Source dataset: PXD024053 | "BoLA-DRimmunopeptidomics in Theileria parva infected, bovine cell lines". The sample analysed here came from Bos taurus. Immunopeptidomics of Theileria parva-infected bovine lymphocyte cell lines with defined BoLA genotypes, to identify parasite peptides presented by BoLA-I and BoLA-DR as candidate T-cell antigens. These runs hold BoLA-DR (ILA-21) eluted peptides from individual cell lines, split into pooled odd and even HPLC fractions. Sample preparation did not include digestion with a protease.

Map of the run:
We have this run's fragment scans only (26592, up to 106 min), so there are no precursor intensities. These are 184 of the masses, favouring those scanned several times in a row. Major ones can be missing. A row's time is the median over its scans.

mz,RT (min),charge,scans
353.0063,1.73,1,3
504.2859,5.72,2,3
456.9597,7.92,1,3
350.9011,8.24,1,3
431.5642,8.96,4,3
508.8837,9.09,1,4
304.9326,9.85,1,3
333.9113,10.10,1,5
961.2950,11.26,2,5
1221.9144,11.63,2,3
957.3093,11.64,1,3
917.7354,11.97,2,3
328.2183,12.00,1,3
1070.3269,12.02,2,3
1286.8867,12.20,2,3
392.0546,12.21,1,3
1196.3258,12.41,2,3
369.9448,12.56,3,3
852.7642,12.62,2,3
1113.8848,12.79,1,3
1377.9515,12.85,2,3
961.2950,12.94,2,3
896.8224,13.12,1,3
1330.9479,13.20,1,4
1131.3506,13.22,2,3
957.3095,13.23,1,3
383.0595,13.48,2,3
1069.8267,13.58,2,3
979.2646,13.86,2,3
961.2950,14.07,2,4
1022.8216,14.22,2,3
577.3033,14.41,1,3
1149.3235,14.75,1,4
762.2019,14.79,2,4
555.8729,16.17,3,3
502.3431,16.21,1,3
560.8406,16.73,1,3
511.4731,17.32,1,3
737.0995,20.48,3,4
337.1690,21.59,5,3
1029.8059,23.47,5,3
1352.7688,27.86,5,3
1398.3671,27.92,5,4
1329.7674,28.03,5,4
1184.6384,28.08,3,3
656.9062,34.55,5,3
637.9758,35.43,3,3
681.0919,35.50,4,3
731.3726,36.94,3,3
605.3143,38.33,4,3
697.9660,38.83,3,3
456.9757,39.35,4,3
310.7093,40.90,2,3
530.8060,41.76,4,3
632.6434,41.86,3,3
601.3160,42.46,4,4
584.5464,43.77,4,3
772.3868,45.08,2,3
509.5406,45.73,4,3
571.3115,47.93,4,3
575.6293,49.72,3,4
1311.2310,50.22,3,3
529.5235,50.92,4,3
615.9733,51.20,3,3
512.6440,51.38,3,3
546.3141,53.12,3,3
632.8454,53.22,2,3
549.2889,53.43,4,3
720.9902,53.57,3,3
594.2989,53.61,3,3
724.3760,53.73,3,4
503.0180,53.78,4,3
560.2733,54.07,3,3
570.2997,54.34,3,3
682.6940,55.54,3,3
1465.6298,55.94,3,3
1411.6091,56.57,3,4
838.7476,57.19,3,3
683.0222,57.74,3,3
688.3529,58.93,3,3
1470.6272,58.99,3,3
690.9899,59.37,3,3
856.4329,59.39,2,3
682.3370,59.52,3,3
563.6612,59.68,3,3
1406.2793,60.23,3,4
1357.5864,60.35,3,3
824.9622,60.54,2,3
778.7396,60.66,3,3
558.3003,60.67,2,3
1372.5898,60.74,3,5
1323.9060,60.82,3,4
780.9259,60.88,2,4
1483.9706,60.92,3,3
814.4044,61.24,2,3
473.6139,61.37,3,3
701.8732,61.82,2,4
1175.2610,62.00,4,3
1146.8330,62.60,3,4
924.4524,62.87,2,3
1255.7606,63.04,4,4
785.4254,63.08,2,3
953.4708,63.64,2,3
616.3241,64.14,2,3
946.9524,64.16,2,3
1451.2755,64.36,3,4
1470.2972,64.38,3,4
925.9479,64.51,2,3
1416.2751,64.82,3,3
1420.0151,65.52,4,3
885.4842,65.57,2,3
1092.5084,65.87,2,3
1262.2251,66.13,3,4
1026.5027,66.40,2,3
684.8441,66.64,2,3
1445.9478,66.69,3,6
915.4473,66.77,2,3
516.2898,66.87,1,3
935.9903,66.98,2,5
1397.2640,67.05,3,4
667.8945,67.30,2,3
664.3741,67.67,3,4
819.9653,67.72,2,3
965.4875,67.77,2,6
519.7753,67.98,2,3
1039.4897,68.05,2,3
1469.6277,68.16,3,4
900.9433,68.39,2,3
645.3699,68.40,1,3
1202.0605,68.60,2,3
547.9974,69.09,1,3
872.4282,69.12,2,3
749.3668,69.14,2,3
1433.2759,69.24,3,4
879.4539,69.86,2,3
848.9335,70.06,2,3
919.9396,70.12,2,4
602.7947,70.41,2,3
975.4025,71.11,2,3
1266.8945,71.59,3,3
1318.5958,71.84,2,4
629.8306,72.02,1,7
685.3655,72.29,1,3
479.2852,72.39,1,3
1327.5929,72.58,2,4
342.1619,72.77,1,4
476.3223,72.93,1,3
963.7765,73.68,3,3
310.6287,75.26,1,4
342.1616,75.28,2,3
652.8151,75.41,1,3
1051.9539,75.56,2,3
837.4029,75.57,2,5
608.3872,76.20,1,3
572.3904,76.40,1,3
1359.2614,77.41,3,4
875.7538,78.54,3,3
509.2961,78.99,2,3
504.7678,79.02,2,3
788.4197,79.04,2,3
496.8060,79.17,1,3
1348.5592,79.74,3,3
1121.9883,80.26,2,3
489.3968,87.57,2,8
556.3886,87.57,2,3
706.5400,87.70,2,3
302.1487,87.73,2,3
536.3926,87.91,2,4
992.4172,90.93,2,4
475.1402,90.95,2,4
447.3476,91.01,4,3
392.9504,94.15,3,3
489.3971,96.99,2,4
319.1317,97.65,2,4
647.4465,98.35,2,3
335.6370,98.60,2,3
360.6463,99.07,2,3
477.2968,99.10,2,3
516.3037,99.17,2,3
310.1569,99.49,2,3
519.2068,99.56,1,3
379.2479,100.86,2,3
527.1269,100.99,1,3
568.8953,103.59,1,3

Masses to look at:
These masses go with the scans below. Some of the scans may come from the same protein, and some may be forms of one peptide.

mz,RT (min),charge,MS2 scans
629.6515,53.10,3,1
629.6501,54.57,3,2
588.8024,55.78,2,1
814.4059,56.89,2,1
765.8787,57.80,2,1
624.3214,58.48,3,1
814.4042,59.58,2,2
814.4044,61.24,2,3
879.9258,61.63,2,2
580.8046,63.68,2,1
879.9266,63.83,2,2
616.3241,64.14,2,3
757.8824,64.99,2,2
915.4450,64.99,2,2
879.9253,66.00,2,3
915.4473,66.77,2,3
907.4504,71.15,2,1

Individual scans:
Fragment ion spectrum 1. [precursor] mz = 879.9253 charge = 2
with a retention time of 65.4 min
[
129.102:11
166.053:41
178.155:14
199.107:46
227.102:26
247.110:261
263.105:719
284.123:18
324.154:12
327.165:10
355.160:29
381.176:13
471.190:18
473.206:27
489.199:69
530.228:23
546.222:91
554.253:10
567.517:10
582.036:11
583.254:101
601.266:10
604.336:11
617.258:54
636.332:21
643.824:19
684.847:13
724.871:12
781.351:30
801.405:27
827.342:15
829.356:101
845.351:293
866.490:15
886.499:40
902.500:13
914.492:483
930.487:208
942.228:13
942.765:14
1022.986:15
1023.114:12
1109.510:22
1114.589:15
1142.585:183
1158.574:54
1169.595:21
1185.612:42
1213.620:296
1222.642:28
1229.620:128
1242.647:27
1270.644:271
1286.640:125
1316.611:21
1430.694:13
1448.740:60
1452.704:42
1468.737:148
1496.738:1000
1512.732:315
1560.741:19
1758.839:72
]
Best candidate: TPMLMRALPMAGPEPM[Oxidation]
Certainty: very high
Protein: Ia antigen-associated invariant chain (CD74, A0A3Q1MEG8)
Labelled peaks: b14 1496.738 | y2 263.105 | b8 914.492 | b11 1213.620 | y8 845.351 | b12 1270.644 | b10 1142.585 | a14 1468.737 | int PMAGPE 583.254 | y5 546.222 | p 1758.839 | y4 489.199 | y6 617.258 | b2 199.107 | y1 166.053 | a8 886.499 | y8-CH4SO 781.351 | int AGPE 355.160 | a12 1242.647 | b7 801.405 | int PE 227.102 | y12 1316.611 | y14 1560.741 | int GPE 284.123 | y4-H2O 471.190 | a10 1114.589 | y8-H2O 827.342 | int GPEP 381.176 | int PEP 324.154

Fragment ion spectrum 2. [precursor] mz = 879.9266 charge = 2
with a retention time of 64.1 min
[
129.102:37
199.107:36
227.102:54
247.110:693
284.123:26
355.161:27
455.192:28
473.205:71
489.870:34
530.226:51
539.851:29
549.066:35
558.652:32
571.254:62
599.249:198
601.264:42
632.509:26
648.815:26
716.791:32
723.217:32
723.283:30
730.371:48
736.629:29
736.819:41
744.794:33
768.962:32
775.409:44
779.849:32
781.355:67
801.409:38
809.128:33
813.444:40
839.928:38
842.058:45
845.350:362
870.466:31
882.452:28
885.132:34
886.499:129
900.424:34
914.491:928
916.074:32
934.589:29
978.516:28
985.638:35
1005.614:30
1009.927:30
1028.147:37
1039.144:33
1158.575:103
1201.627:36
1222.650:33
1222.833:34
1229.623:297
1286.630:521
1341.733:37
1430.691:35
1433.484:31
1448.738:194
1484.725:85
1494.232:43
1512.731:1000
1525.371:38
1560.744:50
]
Same precursor as scan 1. A modification may sit on another residue here, which would move the fragments between the two sites. Shared peaks include scan 1's b2, b7, b8, y8 and y14.
Best candidate: TPMLMRALPM[Oxidation]AGPEPM
Certainty: very high
Protein: Ia antigen-associated invariant chain (CD74, A0A3Q1MEG8)
Labelled peaks: b14 1512.731 | b8 914.491 | y2 247.110 | b12 1286.630 | y8 845.350 | b11 1229.623 | int PM[Oxidation]AGPE 599.249 | b14-CH4SO 1448.738 | a8 886.499 | b10 1158.575 | y4 473.205 | y8-CH4SO 781.355 | int PE 227.102 | y5 530.226 | y14 1560.744 | b6 730.371 | y6 601.264 | b7 801.409 | b2 199.107 | a11 1201.627 | y4-H2O 455.192 | int AGPE 355.161 | int GPE 284.123

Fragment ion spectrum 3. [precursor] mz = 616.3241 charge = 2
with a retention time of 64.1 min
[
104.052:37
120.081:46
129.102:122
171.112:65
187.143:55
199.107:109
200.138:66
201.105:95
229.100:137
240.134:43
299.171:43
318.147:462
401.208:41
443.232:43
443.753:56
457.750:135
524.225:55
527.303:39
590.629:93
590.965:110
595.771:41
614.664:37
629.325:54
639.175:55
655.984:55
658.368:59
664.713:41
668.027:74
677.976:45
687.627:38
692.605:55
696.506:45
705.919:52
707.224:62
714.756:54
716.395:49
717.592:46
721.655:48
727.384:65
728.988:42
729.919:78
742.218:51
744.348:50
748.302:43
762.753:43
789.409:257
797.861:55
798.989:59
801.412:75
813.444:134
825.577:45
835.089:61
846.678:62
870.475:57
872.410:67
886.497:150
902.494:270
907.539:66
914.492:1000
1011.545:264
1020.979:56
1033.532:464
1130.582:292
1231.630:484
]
Compared with scan 1, the neutral mass is about 527.20 Da lighter. Shared peaks include scan 1's b2, b7 and b8. Moved by the same mass: that scan's y8 to 318.147 (y3 here), y12 to 789.409 (y7 here), y14 to 1033.532 (y9 here).
Best candidate: TPMLMRALPMA
Certainty: very high
Protein: Ia antigen-associated invariant chain (CD74, A0A3Q1MEG8)
Labelled peaks: b8 914.492 | p 1231.630 | y9 1033.532 | y3 318.147 | y10 1130.582 | y8 902.494 | b9 1011.545 | y7 789.409 | a8 886.497 | int PM 229.100 | b8 2+ 457.750 | b2 199.107 | int PM-CO 201.105 | b7 801.412 | a2 171.112 | y6 658.368 | int PMLMR 629.325 | b4 443.232 | b7 2+ 401.208 | M immonium 104.052

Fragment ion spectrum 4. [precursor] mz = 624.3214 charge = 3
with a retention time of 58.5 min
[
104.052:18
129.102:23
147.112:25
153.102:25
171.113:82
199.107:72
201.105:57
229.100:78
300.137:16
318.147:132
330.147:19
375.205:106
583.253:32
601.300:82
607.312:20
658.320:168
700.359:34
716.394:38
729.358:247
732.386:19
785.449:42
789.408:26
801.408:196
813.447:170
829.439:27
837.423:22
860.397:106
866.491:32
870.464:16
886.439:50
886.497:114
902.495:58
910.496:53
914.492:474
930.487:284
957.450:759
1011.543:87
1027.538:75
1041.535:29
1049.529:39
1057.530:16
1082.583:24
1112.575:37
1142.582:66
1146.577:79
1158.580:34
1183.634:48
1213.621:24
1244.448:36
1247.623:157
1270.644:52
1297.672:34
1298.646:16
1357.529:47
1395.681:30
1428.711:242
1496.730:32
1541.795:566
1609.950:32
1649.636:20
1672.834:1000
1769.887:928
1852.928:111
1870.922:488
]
Compared with scan 3, the neutral mass is about 639.31 Da heavier. Shared peaks include scan 3's b2, b7, b8 and b9. Moved by the same mass: that scan's y3 to 957.450 (y9 here), y6 to 1297.672 (y12 here), y7 to 1428.711 (y13 here), y8 to 1541.795 (y14 here), y9 to 1672.834 (y15 here).
Best candidate: TPMLMRALPMAGPEPMK
Certainty: very high
Protein: Ia antigen-associated invariant chain (CD74, A0A3Q1MEG8)
Labelled peaks: y15 1672.834 | y16 1769.887 | y9 957.450 | y14 1541.795 | b8 914.492 | y7 729.358 | y13 1428.711 | b7 801.408 | y6 658.320 | a8 886.497 | y3 375.205 | y8 860.397 | b9 1011.543 | a2 171.113 | y5 601.300 | int PM 229.100 | b2 199.107 | b10 1142.582 | int PM-CO 201.105 | b12 1270.644 | int PMLMRA 700.359 | y12 1297.672 | b14 1496.730 | int PMAGPE 583.253 | y1 147.112 | b11 1213.621 | y1-H2O 129.102 | b11 2+ 607.312 | b3 330.147 | M immonium 104.052 | int PMA 300.137

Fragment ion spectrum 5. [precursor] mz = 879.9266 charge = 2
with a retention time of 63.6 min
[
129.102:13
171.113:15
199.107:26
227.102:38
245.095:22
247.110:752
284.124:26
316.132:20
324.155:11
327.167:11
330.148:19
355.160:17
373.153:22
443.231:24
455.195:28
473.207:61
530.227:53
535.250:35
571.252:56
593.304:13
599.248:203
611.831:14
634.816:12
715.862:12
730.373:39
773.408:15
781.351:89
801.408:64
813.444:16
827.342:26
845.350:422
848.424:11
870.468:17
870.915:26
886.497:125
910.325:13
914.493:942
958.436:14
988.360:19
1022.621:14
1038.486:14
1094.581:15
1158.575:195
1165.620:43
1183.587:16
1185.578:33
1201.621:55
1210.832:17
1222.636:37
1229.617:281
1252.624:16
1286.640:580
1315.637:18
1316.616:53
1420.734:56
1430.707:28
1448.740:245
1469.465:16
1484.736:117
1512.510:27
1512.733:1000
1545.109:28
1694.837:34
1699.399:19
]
Same precursor as scan 2. The peaks in common include that scan's b10, b11, b12, b14, y2, y4, y5 and y8.
Best candidate: TPMLMRALPM[Oxidation]AGPEPM
Certainty: very high
Protein: Ia antigen-associated invariant chain (CD74, A0A3Q1MEG8)
Labelled peaks: b14 1512.733 | b8 914.493 | y2 247.110 | b12 1286.640 | y8 845.350 | b11 1229.617 | b14-CH4SO 1448.740 | int PM[Oxidation]AGPE 599.248 | b10 1158.575 | a8 886.497 | a14 1484.736 | y8-CH4SO 781.351 | b7 801.408 | y4 473.207 | a11 1201.621 | y5 530.227 | y12 1316.616 | b11-CH4SO 1165.620 | b6 730.373 | int PE 227.102 | b12-CH4SO 1222.636 | y11 1185.578 | y4-H2O 455.195 | p-H2O 2+ 870.915 | b2 199.107 | int GPE 284.124 | y8-H2O 827.342 | b4 443.231 | int PM[Oxidation] 245.095 | int PM[Oxidation]AG 373.153 | int PM[Oxidation]A 316.132 | b3 330.148 | int AGPE 355.160 | a2 171.113 | b10-CH4SO 1094.581 | y9 958.436 | b12-H2O 2+ 634.816 | int PEP 324.155

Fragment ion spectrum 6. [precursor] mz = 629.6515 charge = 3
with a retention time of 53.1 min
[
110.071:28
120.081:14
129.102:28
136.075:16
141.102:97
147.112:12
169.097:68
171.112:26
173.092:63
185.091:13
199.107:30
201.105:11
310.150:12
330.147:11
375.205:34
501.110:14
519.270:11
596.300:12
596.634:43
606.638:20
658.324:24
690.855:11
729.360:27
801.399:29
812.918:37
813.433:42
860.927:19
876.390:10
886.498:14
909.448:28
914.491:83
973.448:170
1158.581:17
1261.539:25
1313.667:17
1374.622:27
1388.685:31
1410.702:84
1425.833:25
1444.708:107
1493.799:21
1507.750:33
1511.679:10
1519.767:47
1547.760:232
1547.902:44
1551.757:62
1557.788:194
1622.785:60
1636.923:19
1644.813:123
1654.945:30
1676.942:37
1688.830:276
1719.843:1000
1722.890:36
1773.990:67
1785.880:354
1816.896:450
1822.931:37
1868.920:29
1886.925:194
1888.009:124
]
Relative to scan 4, this peptide measures about 15.99 Da heavier. The peaks in common include that scan's b2, b3, b8, y1, y3, y6 and y7. Moved by the same mass: that scan's b10 to 1158.581, y8 to 876.390, y9 to 973.448, y12 to 1313.667, y13 to 1444.708.
Best candidate: TPMLMRALPM[Oxidation]AGPEPMK
Certainty: very high
Protein: Ia antigen-associated invariant chain (CD74, A0A3Q1MEG8)
Labelled peaks: y16 1785.880 | y15 1688.830 | y14 1557.788 | p 1886.925 | y9 973.448 | y13 1444.708 | b8 914.491 | y3 375.205 | b2 199.107 | y9-CH4SO 909.448 | y1-H2O 129.102 | y7 729.360 | a2 171.112 | y6 658.324 | y14-CH4SO 1493.799 | y12 1313.667 | b10 1158.581 | a8 886.498 | y1 147.112 | b3 330.147 | y8 876.390

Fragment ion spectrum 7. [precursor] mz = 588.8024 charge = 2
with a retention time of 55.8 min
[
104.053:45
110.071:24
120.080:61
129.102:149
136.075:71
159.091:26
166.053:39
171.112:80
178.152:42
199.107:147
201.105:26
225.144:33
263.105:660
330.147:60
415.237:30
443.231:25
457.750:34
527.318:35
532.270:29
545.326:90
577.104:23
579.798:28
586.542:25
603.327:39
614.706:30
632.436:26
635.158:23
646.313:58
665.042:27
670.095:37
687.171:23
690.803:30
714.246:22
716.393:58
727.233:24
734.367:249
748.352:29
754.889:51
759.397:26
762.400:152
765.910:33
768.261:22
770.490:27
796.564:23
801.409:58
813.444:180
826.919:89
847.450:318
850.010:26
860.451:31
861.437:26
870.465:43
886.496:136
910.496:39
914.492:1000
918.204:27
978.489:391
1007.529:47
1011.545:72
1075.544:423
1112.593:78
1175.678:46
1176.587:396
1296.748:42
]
Relative to scan 1, the neutral mass is about 582.25 Da lighter. The peaks in common include that scan's b2, b7, b8, y1 and y2. Moved by the same mass: that scan's y12 to 734.367 (y6 here), y14 to 978.489 (y8 here).
Best candidate: TPMLMRALPM[Oxidation]
Certainty: very high
Protein: Ia antigen-associated invariant chain (CD74, A0A3Q1MEG8)
Labelled peaks: b8 914.492 | y2 263.105 | y9 1075.544 | p 1176.587 | y8 978.489 | y7 847.450 | y6 734.367 | b2 199.107 | a8 886.496 | a2 171.112 | b9 1011.545 | b3 330.147 | b7 801.409 | M immonium 104.053 | y5 603.327 | y1 166.053 | b8 2+ 457.750 | a4 415.237 | p-H2O 2+ 579.798 | b4 443.231
Probable co-eluting peptide: LEGIRQFYINVERE, charge 3, m/z 589.31; its peaks: y4 532.270 | y5 646.313 | y6 759.397 | b8 1007.529

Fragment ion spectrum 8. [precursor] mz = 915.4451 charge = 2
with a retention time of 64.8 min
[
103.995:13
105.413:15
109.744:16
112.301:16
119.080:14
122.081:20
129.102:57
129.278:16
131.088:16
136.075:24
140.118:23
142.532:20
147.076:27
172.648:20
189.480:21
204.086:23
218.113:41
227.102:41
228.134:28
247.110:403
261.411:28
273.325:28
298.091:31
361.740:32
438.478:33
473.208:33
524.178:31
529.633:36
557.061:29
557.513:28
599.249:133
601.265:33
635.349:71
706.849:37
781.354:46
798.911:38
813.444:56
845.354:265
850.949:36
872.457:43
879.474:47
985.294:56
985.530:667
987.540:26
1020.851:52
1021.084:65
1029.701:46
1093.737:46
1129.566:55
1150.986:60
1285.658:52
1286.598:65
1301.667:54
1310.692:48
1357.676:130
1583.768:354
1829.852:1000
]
Compared with scan 2, the neutral mass is about 71.04 Da heavier. Shared peaks include scan 2's y2, y4, y6 and y8. Moved by the same mass: that scan's b7 to 872.457 (b8 here), b8 to 985.530 (b9 here), b12 to 1357.676 (b13 here), b14 to 1583.768 (b15 here).
Best candidate: ATPMLMRALPM[Oxidation]AGPEPM
Certainty: high
Protein: Ia antigen-associated invariant chain (CD74, A0A3Q1MEG8)
Labelled peaks: b9 985.530 | y2 247.110 | b15 1583.768 | y8 845.354 | int PM[Oxidation]AGPE 599.249 | b13 1357.676 | y8-CH4SO 781.354 | b8 872.457 | int PE 227.102 | y13-NH3 2+ 706.849 | y4 473.208 | y6 601.265

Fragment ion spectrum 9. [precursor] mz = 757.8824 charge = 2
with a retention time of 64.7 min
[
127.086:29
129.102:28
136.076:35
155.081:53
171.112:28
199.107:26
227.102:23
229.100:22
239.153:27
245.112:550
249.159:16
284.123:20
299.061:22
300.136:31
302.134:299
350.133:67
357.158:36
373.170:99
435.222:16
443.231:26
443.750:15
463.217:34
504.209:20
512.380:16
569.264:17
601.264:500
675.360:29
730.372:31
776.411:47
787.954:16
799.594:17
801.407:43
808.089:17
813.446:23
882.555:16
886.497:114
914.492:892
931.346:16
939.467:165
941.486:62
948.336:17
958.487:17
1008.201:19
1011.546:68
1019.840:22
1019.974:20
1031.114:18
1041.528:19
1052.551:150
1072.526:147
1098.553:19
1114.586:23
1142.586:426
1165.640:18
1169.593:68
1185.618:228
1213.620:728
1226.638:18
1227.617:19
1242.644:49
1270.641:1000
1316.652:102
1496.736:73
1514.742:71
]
Relative to scan 3, this peptide measures about 283.12 Da heavier. Recurring here: scan 3's b2, b4, b7, b8 and b9. Shifted by that mass: scan 3's y3 to 601.264 (y6 here), y6 to 941.486 (y9 here), y7 to 1072.526 (y10 here), y8 to 1185.618 (y11 here), y9 to 1316.652 (y12 here).
Best candidate: TPMLMRALPMAGPE
Certainty: very high
Protein: Ia antigen-associated invariant chain (CD74, A0A3Q1MEG8)
Labelled peaks: b12 1270.641 | b8 914.492 | b11 1213.620 | y2 245.112 | y6 601.264 | b10 1142.586 | y3 302.134 | y11 1185.618 | y10 1072.526 | a8 886.497 | y12 1316.652 | y4 373.170 | p 1514.742 | b9 1011.546 | y9 941.486 | int GP 155.081 | a12 1242.644 | b7 801.407 | int PMAG 357.158 | int PMA 300.136 | b6 730.372 | int GP-CO 127.086 | a2 171.112 | b2 199.107 | b4 443.231 | y2-H2O 227.102 | a10 1114.586 | int PM 229.100 | y3-H2O 284.123 | y5 504.209

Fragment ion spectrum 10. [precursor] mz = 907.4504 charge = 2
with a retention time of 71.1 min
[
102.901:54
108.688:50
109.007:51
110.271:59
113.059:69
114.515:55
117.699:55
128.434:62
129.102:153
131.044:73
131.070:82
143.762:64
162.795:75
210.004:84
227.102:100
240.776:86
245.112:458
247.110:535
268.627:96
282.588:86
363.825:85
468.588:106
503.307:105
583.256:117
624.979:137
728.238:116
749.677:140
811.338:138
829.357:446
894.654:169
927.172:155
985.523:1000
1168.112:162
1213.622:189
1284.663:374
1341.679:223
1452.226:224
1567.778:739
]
Compared with scan 8, this peptide measures about 15.99 Da lighter. The peaks in common include that scan's b9 and y2. Moved by the same mass: that scan's b13 to 1341.679, b15 to 1567.778, y8 to 829.357.
Best candidate: ATPMLMRALPMAGPEPM
Certainty: high
Protein: Ia antigen-associated invariant chain (CD74, A0A3Q1MEG8)
Labelled peaks: b9 985.523 | b15 1567.778 | y2 247.110 | y8 829.357 | b12 1284.663 | b13 1341.679 | b11 1213.622 | y8-H2O 811.338 | y6-H2O 583.256 | int PE 227.102

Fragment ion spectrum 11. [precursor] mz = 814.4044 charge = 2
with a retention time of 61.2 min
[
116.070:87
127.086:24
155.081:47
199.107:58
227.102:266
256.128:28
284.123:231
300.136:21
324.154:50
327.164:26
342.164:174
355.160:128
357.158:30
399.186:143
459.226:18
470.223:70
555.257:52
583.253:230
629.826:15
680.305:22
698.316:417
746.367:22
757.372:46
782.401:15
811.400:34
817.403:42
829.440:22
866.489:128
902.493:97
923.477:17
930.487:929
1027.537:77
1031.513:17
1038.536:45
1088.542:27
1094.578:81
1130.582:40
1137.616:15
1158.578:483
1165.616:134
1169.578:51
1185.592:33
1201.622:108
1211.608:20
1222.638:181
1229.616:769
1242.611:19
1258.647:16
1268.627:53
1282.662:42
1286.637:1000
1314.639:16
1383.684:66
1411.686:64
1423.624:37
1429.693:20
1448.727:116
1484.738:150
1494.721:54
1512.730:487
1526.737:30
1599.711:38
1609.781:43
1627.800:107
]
Compared with scan 2, the neutral mass is about 131.04 Da lighter. The peaks in common include that scan's b2, b10, b11, b12 and b14. Shifted by that mass: scan 2's y2 to 116.070 (y1 here), y4 to 342.164 (y3 here), y5 to 399.186 (y4 here), y6 to 470.223 (y5 here), y14 to 1429.693 (y13 here).
Best candidate: TPM[Oxidation]LMRALPMAGPEP
Certainty: very high
Protein: Ia antigen-associated invariant chain (CD74, A0A3Q1MEG8)
Labelled peaks: b12 1286.637 | b8 930.487 | b11 1229.616 | b14 1512.730 | b10 1158.578 | y7 698.316 | y2-H2O 227.102 | int GPE 284.123 | y6-H2O 583.253 | b12-CH4SO 1222.638 | y3 342.164 | a14 1484.738 | y4 399.186 | b11-CH4SO 1165.616 | int AGPE 355.160 | b8-CH4SO 866.489 | b14-CH4SO 1448.727 | a11 1201.622 | p 1627.800 | a8 902.493 | y1 116.070 | b10-CH4SO 1094.578 | b9 1027.537 | y5 470.223 | b13 1383.684 | y13-H2O 1411.686 | b2 199.107 | b14-H2O 1494.721 | b12-H2O 1268.627 | y11 1169.578 | y3-H2O 324.154 | int GP 155.081 | y10 1038.536 | b7 817.403 | y12 1282.662 | a10 1130.582 | y8 811.400 | y14 1526.737 | int PMAG 357.158 | int GP-CO 127.086 | b6 746.367 | y7-H2O 680.305 | int PMA 300.136 | y13 1429.693 | b11-H2O 1211.608 | b4 459.226 | a12 1258.647 | p-CH4SO 2+ 782.401

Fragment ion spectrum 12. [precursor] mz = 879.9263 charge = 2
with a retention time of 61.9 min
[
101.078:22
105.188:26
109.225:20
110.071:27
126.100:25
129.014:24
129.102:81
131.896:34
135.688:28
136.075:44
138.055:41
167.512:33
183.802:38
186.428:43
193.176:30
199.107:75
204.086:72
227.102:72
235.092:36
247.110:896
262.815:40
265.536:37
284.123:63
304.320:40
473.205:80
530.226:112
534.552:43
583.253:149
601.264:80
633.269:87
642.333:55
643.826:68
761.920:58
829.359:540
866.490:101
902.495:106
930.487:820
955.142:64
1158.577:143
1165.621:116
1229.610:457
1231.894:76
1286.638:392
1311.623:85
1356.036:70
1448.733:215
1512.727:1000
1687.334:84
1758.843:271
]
Best candidate: TPMLM[Oxidation]RALPMAGPEPM
Certainty: low
Not ruled out: TPM[Oxidation]LMRALPMAGPEPM (low)
The doubt is over which residue is modified.
Protein: Ia antigen-associated invariant chain (CD74, A0A3Q1MEG8)
Labelled peaks, taking the likeliest candidate: b14 1512.727 | y2 247.110 | b8 930.487 | y8 829.359 | b11 1229.610 | b12 1286.638 | p 1758.843 | b14-CH4SO 1448.733 | y6-H2O 583.253 | b10 1158.577 | b11-CH4SO 1165.621 | y5 530.226 | a8 902.495 | b8-CH4SO 866.490 | y4 473.205 | y6 601.264 | b2 199.107 | int PE 227.102 | b12 2+ 643.826 | int GPE 284.123

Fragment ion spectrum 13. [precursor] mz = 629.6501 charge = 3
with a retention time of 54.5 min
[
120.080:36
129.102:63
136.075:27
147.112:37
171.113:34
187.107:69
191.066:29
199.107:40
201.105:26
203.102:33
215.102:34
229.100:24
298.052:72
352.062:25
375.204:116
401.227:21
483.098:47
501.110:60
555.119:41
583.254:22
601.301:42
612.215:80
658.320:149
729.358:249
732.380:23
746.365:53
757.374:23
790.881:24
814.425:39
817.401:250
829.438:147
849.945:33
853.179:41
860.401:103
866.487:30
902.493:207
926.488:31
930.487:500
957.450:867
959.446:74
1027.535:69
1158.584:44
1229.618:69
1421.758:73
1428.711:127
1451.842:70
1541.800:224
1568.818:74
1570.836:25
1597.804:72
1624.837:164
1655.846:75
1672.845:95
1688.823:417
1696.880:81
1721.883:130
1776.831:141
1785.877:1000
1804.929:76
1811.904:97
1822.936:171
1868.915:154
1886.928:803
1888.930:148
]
Same precursor as scan 6. A modification may sit on another residue here, which would move the fragments between the two sites. Recurring here: that scan's b2, b10, y1, y3, y6, y7, y15 and y16.
Best candidate: TPM[Oxidation]LMRALPMAGPEPMK
Certainty: high
Not ruled out: TPMLM[Oxidation]RALPMAGPEPMK (very low)
The doubt is over which residue is modified.
Protein: Ia antigen-associated invariant chain (CD74, A0A3Q1MEG8)
Labelled peaks, taking the likeliest candidate: y16 1785.877 | y9 957.450 | p 1886.928 | b8 930.487 | y15 1688.823 | b7 817.401 | y7 729.358 | y14 1541.800 | a8 902.493 | y15-CH4SO 1624.837 | y6 658.320 | y16-CH4SO 1721.883 | y13 1428.711 | y3 375.204 | y8 860.401 | b9 1027.535 | b11 1229.618 | y1-H2O 129.102 | b6 746.365 | b10 1158.584 | y5 601.301 | b2 199.107 | y1 147.112 | a2 171.113 | b8-CH4SO 866.487 | int PM-CO 201.105 | int PM 229.100 | int PMAGPE 583.254

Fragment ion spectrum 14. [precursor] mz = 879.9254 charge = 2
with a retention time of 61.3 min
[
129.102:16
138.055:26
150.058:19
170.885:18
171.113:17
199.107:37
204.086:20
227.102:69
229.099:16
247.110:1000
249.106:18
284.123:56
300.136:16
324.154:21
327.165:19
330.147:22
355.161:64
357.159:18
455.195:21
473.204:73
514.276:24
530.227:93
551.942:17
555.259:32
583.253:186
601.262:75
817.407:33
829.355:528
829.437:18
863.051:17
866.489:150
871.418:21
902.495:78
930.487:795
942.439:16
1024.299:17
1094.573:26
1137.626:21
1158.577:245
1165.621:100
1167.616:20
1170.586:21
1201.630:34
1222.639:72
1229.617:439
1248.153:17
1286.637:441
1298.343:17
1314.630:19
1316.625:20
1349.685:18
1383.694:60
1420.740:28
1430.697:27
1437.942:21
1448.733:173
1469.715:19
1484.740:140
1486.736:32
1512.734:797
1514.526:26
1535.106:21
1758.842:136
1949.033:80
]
The same precursor as scan 2, but 3 min earlier. A modification may sit on another residue here, which would move the fragments between the two sites. Shared peaks include scan 2's b10, b11, b12, b14, y2, y4, y5 and y6.
Best candidate: TPMLM[Oxidation]RALPMAGPEPM
Certainty: very high
Protein: Ia antigen-associated invariant chain (CD74, A0A3Q1MEG8)
Labelled peaks: y2 247.110 | b14 1512.734 | b8 930.487 | y8 829.355 | b12 1286.637 | b11 1229.617 | b10 1158.577 | y6-H2O 583.253 | b14-CH4SO 1448.733 | b8-CH4SO 866.489 | a14 1484.740 | p 1758.842 | b11-CH4SO 1165.621 | y5 530.227 | a8 902.495 | y6 601.262 | y4 473.204 | b12-CH4SO 1222.639 | int PE 227.102 | int AGPE 355.161 | b13 1383.694 | int GPE 284.123 | b2 199.107 | b7 817.407 | b9 2+ 514.276 | b3 330.147 | y4-H2O 455.195 | int PEP 324.154 | y1 150.058 | int PMAG 357.159 | a2 171.113 | y9 942.439 | y2-H2O 229.099 | int PMA 300.136

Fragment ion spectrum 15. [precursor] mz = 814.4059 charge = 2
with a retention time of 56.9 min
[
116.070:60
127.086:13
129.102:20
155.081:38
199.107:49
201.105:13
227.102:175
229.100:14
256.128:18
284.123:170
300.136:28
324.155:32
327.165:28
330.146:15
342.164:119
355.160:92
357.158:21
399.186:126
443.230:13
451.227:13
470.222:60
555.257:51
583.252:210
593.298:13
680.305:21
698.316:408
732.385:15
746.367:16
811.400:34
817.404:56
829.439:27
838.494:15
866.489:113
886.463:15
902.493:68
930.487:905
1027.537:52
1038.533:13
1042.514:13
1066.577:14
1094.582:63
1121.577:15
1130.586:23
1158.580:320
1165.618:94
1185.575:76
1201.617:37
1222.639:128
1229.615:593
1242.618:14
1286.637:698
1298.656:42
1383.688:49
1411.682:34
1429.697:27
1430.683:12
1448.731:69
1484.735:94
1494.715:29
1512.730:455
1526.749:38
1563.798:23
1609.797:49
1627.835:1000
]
The same precursor as scan 11, but 4 min earlier. A modification may sit on another residue here, which would move the fragments between the two sites. Shared peaks include scan 11's y3, y4, y5, y7, y8, y10, y13 and y14.
Best candidate: TPMLM[Oxidation]RALPMAGPEP
Certainty: very high
Protein: Ia antigen-associated invariant chain (CD74, A0A3Q1MEG8)
Labelled peaks: b8 930.487 | b12 1286.637 | b11 1229.615 | b14 1512.730 | y7 698.316 | b10 1158.580 | y6-H2O 583.252 | y2-H2O 227.102 | int GPE 284.123 | b12-CH4SO 1222.639 | y4 399.186 | y3 342.164 | b8-CH4SO 866.489 | b11-CH4SO 1165.618 | a14 1484.735 | int AGPE 355.160 | y11 1185.575 | b14-CH4SO 1448.731 | a8 902.493 | b10-CH4SO 1094.582 | y5 470.222 | y1 116.070 | b7 817.404 | b9 1027.537 | b2 199.107 | b13 1383.688 | y12 1298.656 | y14 1526.749 | int GP 155.081 | a11 1201.617 | y13-H2O 1411.682 | y8 811.400 | y3-H2O 324.155 | b14-H2O 1494.715 | int PMA 300.136 | y13 1429.697 | a10 1130.586 | y7-H2O 680.305 | int PMAG 357.158 | b6 746.367 | y11-CH4SO 1121.577 | b3 330.146 | int PM 229.100 | y10 1038.533 | int GP-CO 127.086 | b4 443.230 | int PM-CO 201.105

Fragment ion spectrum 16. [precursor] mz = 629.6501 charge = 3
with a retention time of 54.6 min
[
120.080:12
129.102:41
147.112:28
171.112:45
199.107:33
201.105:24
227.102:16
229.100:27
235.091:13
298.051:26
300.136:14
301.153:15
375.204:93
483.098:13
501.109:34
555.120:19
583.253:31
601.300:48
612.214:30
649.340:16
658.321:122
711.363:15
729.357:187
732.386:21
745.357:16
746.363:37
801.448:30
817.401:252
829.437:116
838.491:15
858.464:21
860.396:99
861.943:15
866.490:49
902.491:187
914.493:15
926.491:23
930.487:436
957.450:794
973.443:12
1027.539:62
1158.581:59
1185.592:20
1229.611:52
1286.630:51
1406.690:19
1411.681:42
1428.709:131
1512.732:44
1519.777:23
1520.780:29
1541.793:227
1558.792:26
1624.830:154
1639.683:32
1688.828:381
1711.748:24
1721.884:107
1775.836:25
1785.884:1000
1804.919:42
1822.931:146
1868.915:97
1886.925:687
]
The same precursor as scan 13 and at about the same time. Shared peaks include that scan's y6, y7, y8, y9, y13, y14, y15 and y16.
Best candidate: TPM[Oxidation]LMRALPMAGPEPMK
Certainty: high
Protein: Ia antigen-associated invariant chain (CD74, A0A3Q1MEG8)
Labelled peaks: y16 1785.884 | y9 957.450 | p 1886.925 | b8 930.487 | y15 1688.828 | b7 817.401 | y14 1541.793 | y7 729.357 | a8 902.491 | y15-CH4SO 1624.830 | y13 1428.709 | y6 658.321 | y16-CH4SO 1721.884 | y8 860.396 | y3 375.204 | b9 1027.539 | b10 1158.581 | b11 1229.611 | b12 1286.630 | b8-CH4SO 866.490 | y5 601.300 | a2 171.112 | b14 1512.732 | y13-NH3 1411.681 | y1-H2O 129.102 | b6 746.363 | b2 199.107 | int PMAGPE 583.253 | y1 147.112 | int PM 229.100 | int PM-CO 201.105 | y12 2+ 649.340 | int PE 227.102 | y5 2+ 301.153 | int PMA 300.136

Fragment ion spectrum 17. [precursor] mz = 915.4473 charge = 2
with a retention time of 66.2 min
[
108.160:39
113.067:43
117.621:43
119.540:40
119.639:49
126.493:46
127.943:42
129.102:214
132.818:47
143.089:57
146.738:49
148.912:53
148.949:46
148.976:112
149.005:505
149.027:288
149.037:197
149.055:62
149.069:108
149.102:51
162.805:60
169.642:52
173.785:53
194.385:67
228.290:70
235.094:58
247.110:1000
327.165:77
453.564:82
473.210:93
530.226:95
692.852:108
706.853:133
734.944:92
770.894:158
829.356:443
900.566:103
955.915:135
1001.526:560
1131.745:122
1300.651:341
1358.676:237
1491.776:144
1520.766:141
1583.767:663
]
The same precursor as scan 8. A modification may sit on another residue here, which would move the fragments between the two sites. Recurring here: scan 8's b15, y2 and y4.
Best candidate: ATPMLM[Oxidation]RALPMAGPEPM
Certainty: moderate
Not ruled out: ATPM[Oxidation]LMRALPMAGPEPM (very low)
The doubt is over which residue is modified.
Protein: Ia antigen-associated invariant chain (CD74, A0A3Q1MEG8)
Labelled peaks, taking the likeliest candidate: y2 247.110 | b15 1583.767 | b9 1001.526 | y8 829.356 | b12 1300.651 | y5 530.226 | y4 473.210

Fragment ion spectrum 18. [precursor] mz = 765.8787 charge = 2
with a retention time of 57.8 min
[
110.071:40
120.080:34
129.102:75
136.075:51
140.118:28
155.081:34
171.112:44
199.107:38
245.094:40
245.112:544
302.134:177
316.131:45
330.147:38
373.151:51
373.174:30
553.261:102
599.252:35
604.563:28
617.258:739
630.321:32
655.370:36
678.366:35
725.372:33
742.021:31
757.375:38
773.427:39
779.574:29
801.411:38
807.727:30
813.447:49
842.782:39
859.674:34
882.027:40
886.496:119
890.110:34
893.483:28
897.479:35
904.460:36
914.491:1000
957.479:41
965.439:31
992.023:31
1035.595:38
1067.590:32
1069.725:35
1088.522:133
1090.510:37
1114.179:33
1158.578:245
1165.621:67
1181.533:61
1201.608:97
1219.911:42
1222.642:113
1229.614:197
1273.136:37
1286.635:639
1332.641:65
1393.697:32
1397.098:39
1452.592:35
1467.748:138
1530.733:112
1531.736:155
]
Relative to scan 9, this peptide measures about 15.99 Da heavier. The peaks in common include scan 9's b2, b7, b8, y2, y3 and y4. Shifted by that mass: that scan's b10 to 1158.578, b11 to 1229.614, b12 to 1286.635, y6 to 617.258, y9 to 957.479.
Best candidate: TPMLMRALPM[Oxidation]AGPE
Certainty: very high
Protein: Ia antigen-associated invariant chain (CD74, A0A3Q1MEG8)
Labelled peaks: b8 914.491 | y6 617.258 | b12 1286.635 | y2 245.112 | b10 1158.578 | b11 1229.614 | y3 302.134 | p M+1 1531.736 | y10 1088.522 | a8 886.496 | b12-CH4SO 1222.642 | p 1530.733 | y6-CH4SO 553.261 | y11 1201.608 | b11-CH4SO 1165.621 | y12 1332.641 | int PM[Oxidation]AG 373.151 | int PM[Oxidation]A 316.131 | a2 171.112 | y9 957.479 | int PM[Oxidation] 245.094 | b2 199.107 | b7 801.411 | b3 330.147 | y6-H2O 599.252 | int GP 155.081 | y4 373.174 | y9-CH4SO 893.483

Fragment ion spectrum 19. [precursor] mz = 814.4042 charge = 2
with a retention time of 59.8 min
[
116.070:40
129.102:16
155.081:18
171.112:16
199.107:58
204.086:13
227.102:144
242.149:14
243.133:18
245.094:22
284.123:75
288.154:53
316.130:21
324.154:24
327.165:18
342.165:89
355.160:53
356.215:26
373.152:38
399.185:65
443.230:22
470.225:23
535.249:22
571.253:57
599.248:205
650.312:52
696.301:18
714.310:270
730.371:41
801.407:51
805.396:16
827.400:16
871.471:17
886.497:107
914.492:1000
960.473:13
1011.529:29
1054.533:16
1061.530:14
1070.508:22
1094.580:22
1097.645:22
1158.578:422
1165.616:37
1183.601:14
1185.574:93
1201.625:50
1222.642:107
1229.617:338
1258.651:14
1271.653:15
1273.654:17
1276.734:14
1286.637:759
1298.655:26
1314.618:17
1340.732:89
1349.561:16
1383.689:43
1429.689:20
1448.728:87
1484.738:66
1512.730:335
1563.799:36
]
The same precursor as scan 11. A modification may sit on another residue here, which would move the fragments between the two sites. Shared peaks include scan 11's b12, b13, b14, y1, y3, y4, y5 and y13.
Best candidate: TPMLMRALPM[Oxidation]AGPEP
Certainty: very high
Protein: Ia antigen-associated invariant chain (CD74, A0A3Q1MEG8)
Labelled peaks: b8 914.492 | b12 1286.637 | b10 1158.578 | b11 1229.617 | b14 1512.730 | y7 714.310 | y6-H2O 599.248 | y2-H2O 227.102 | a8 886.497 | b12-CH4SO 1222.642 | y11 1185.574 | y3 342.165 | b14-CH4SO 1448.728 | int GPE 284.123 | a14 1484.738 | y4 399.185 | b2 199.107 | int AGPE 355.160 | y7-CH4SO 650.312 | b7 801.407 | a11 1201.625 | b13 1383.689 | b6 730.371 | y1 116.070 | int PM[Oxidation]AG 373.152 | b11-CH4SO 1165.616 | y12 1298.655 | y3-H2O 324.154 | y5 470.225 | b10-CH4SO 1094.580 | int PM[Oxidation] 245.094 | b4 443.230 | int PM[Oxidation]A 316.130 | y13 1429.689 | int GP 155.081 | y7-H2O 696.301 | y10 1054.533 | y8 827.400 | a2 171.112 | p-H2O 2+ 805.396

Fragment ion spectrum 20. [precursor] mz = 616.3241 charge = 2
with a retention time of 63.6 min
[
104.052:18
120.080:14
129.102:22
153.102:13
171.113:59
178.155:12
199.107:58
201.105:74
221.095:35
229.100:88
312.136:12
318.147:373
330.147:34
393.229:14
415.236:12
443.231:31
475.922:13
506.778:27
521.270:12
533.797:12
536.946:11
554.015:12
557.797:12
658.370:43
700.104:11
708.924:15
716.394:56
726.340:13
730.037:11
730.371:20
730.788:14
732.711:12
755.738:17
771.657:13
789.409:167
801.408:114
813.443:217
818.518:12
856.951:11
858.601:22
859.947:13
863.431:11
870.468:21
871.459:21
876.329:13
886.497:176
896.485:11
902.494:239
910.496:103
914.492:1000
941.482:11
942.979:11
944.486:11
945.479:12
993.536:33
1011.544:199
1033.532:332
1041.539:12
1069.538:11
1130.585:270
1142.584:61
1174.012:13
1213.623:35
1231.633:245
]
Same precursor as scan 3. Shared peaks include scan 3's b8, b9, y3, y6, y7, y8, y9 and y10.
Best candidate: TPMLMRALPMA
Certainty: very high
Protein: Ia antigen-associated invariant chain (CD74, A0A3Q1MEG8)
Labelled peaks: b8 914.492 | y3 318.147 | y9 1033.532 | y10 1130.585 | p 1231.633 | y8 902.494 | b9 1011.544 | a8 886.497 | y7 789.409 | b7 801.408 | int PM 229.100 | int PM-CO 201.105 | b10 1142.584 | a2 171.113 | b2 199.107 | y6 658.370 | y2 221.095 | b3 330.147 | b9-H2O 993.536 | b4 443.231 | b6 730.371 | M immonium 104.052 | b3-H2O 312.136 | a4 415.236 | b8-H2O 896.485

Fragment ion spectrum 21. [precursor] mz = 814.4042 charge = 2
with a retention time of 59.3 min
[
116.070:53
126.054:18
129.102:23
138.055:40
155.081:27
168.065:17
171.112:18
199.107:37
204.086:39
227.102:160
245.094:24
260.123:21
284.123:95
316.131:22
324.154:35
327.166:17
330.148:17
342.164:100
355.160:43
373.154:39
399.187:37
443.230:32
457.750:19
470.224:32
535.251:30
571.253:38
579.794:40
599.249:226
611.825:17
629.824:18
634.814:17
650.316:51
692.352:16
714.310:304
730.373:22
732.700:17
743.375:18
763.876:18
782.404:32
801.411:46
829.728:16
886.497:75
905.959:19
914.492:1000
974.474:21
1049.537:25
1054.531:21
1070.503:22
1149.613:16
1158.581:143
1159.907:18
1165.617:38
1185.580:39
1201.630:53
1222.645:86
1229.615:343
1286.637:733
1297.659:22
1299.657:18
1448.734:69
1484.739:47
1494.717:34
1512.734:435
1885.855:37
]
The same precursor as scan 19. The peaks in common include scan 19's b14, y1, y3, y4, y5, y7, y10 and y11.
Best candidate: TPMLMRALPM[Oxidation]AGPEP
Certainty: very high
Protein: Ia antigen-associated invariant chain (CD74, A0A3Q1MEG8)
Labelled peaks: b8 914.492 | b12 1286.637 | b14 1512.734 | b11 1229.615 | y7 714.310 | y6-H2O 599.249 | y2-H2O 227.102 | b10 1158.581 | y3 342.164 | int GPE 284.123 | b12-CH4SO 1222.645 | a8 886.497 | b14-CH4SO 1448.734 | a11 1201.630 | y1 116.070 | y7-CH4SO 650.316 | a14 1484.739 | b7 801.411 | int AGPE 355.160 | b10 2+ 579.794 | y11 1185.580 | int PM[Oxidation]AG 373.154 | b11-CH4SO 1165.617 | b2 199.107 | y4 399.187 | y3-H2O 324.154 | b14-H2O 1494.717 | p-CH4SO 2+ 782.404 | b4 443.230 | y5 470.224 | int GP 155.081 | int PM[Oxidation] 245.094 | b6 730.373 | int PM[Oxidation]A 316.131 | y10 1054.531 | b8 2+ 457.750 | a2 171.112 | y14 2+ 763.876 | b12-H2O 2+ 634.814 | b3 330.148 | b13 2+ 692.352

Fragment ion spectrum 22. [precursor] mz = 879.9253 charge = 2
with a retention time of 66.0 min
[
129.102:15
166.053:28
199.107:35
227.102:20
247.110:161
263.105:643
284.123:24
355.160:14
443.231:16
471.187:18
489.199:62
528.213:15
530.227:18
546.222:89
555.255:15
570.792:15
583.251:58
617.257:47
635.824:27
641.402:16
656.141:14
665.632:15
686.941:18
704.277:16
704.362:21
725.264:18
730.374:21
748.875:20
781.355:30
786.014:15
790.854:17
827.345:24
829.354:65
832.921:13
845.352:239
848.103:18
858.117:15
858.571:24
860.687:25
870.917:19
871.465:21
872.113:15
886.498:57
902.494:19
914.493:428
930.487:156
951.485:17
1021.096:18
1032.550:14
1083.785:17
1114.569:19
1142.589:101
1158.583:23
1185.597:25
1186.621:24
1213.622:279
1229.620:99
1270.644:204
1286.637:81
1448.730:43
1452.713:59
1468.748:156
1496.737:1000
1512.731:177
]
Same precursor as scan 1. Shared peaks include scan 1's b12, b14, y1, y2, y4, y5, y6 and y8.
Best candidate: TPMLMRALPMAGPEPM[Oxidation]
Certainty: very high
Protein: Ia antigen-associated invariant chain (CD74, A0A3Q1MEG8)
Labelled peaks: b14 1496.737 | y2 263.105 | b8 914.493 | b11 1213.622 | y8 845.352 | b12 1270.644 | a14 1468.748 | b10 1142.589 | y5 546.222 | y4 489.199 | int PMAGPE 583.251 | a8 886.498 | y6 617.257 | b2 199.107 | y8-CH4SO 781.355 | y1 166.053 | b12 2+ 635.824 | int GPE 284.123 | y8-H2O 827.345 | b6 730.374 | b14 2+ 748.875 | int PE 227.102 | p-H2O 2+ 870.917 | y4-H2O 471.187 | b4 443.231 | y5-H2O 528.213 | int AGPE 355.160

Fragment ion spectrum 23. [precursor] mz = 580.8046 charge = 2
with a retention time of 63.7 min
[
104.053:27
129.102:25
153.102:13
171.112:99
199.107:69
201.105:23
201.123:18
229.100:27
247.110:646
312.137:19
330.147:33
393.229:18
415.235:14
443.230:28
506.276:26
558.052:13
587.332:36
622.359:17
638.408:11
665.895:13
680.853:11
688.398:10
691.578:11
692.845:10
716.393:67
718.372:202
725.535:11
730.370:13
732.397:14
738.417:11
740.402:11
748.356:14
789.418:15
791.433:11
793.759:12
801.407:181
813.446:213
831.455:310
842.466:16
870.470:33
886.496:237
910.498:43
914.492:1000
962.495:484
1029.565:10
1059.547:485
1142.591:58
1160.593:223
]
Relative to scan 7, this peptide measures about 16.00 Da lighter. Shared peaks include scan 7's b2, b3, b4, b7 and b8. Shifted by that mass: scan 7's y2 to 247.110, y5 to 587.332, y6 to 718.372, y7 to 831.455, y8 to 962.495.
Best candidate: TPMLMRALPM
Certainty: very high
Protein: Ia antigen-associated invariant chain (CD74, A0A3Q1MEG8)
Labelled peaks: b8 914.492 | y2 247.110 | y9 1059.547 | y8 962.495 | y7 831.455 | a8 886.496 | p 1160.593 | y6 718.372 | b7 801.407 | a2 171.112 | b2 199.107 | y5 587.332 | b3 330.147 | b4 443.230 | y2-H2O 229.100 | M immonium 104.053 | b9 2+ 506.276 | b3-H2O 312.137 | a4 415.235 | b6 730.370

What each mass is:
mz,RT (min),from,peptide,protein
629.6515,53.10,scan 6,TPMLMRALPM[Oxidation]AGPEPMK,CD74
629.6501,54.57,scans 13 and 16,TPM[Oxidation]LMRALPMAGPEPMK,CD74
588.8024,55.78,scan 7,TPMLMRALPM[Oxidation],CD74
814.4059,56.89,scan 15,TPMLM[Oxidation]RALPMAGPEP,CD74
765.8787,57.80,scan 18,TPMLMRALPM[Oxidation]AGPE,CD74
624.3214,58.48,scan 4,TPMLMRALPMAGPEPMK,CD74
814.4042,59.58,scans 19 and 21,TPMLMRALPM[Oxidation]AGPEP,CD74
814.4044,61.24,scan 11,TPM[Oxidation]LMRALPMAGPEP,CD74
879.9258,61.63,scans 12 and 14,TPMLM[Oxidation]RALPMAGPEPM,CD74
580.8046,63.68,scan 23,TPMLMRALPM,CD74
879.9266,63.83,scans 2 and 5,TPMLMRALPM[Oxidation]AGPEPM,CD74
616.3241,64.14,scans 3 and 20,TPMLMRALPMA,CD74
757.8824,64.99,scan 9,TPMLMRALPMAGPE,CD74
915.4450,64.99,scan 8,ATPMLMRALPM[Oxidation]AGPEPM,CD74
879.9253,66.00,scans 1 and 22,TPMLMRALPMAGPEPM[Oxidation],CD74
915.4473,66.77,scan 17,ATPMLM[Oxidation]RALPMAGPEPM (site uncertain),CD74
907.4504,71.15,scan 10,ATPMLMRALPMAGPEPM,CD74

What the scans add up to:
- Scans 1, 2, 3, 4, 5, 6, 7, 8, 9, 10, 11, 12, 13, 14, 15, 16, 17, 18, 19, 20, 21, 22 and 23: 7 peptides of Ia antigen-associated invariant chain (CD74, A0A3Q1MEG8). These scans cover residues 94-111 of its 268 residues.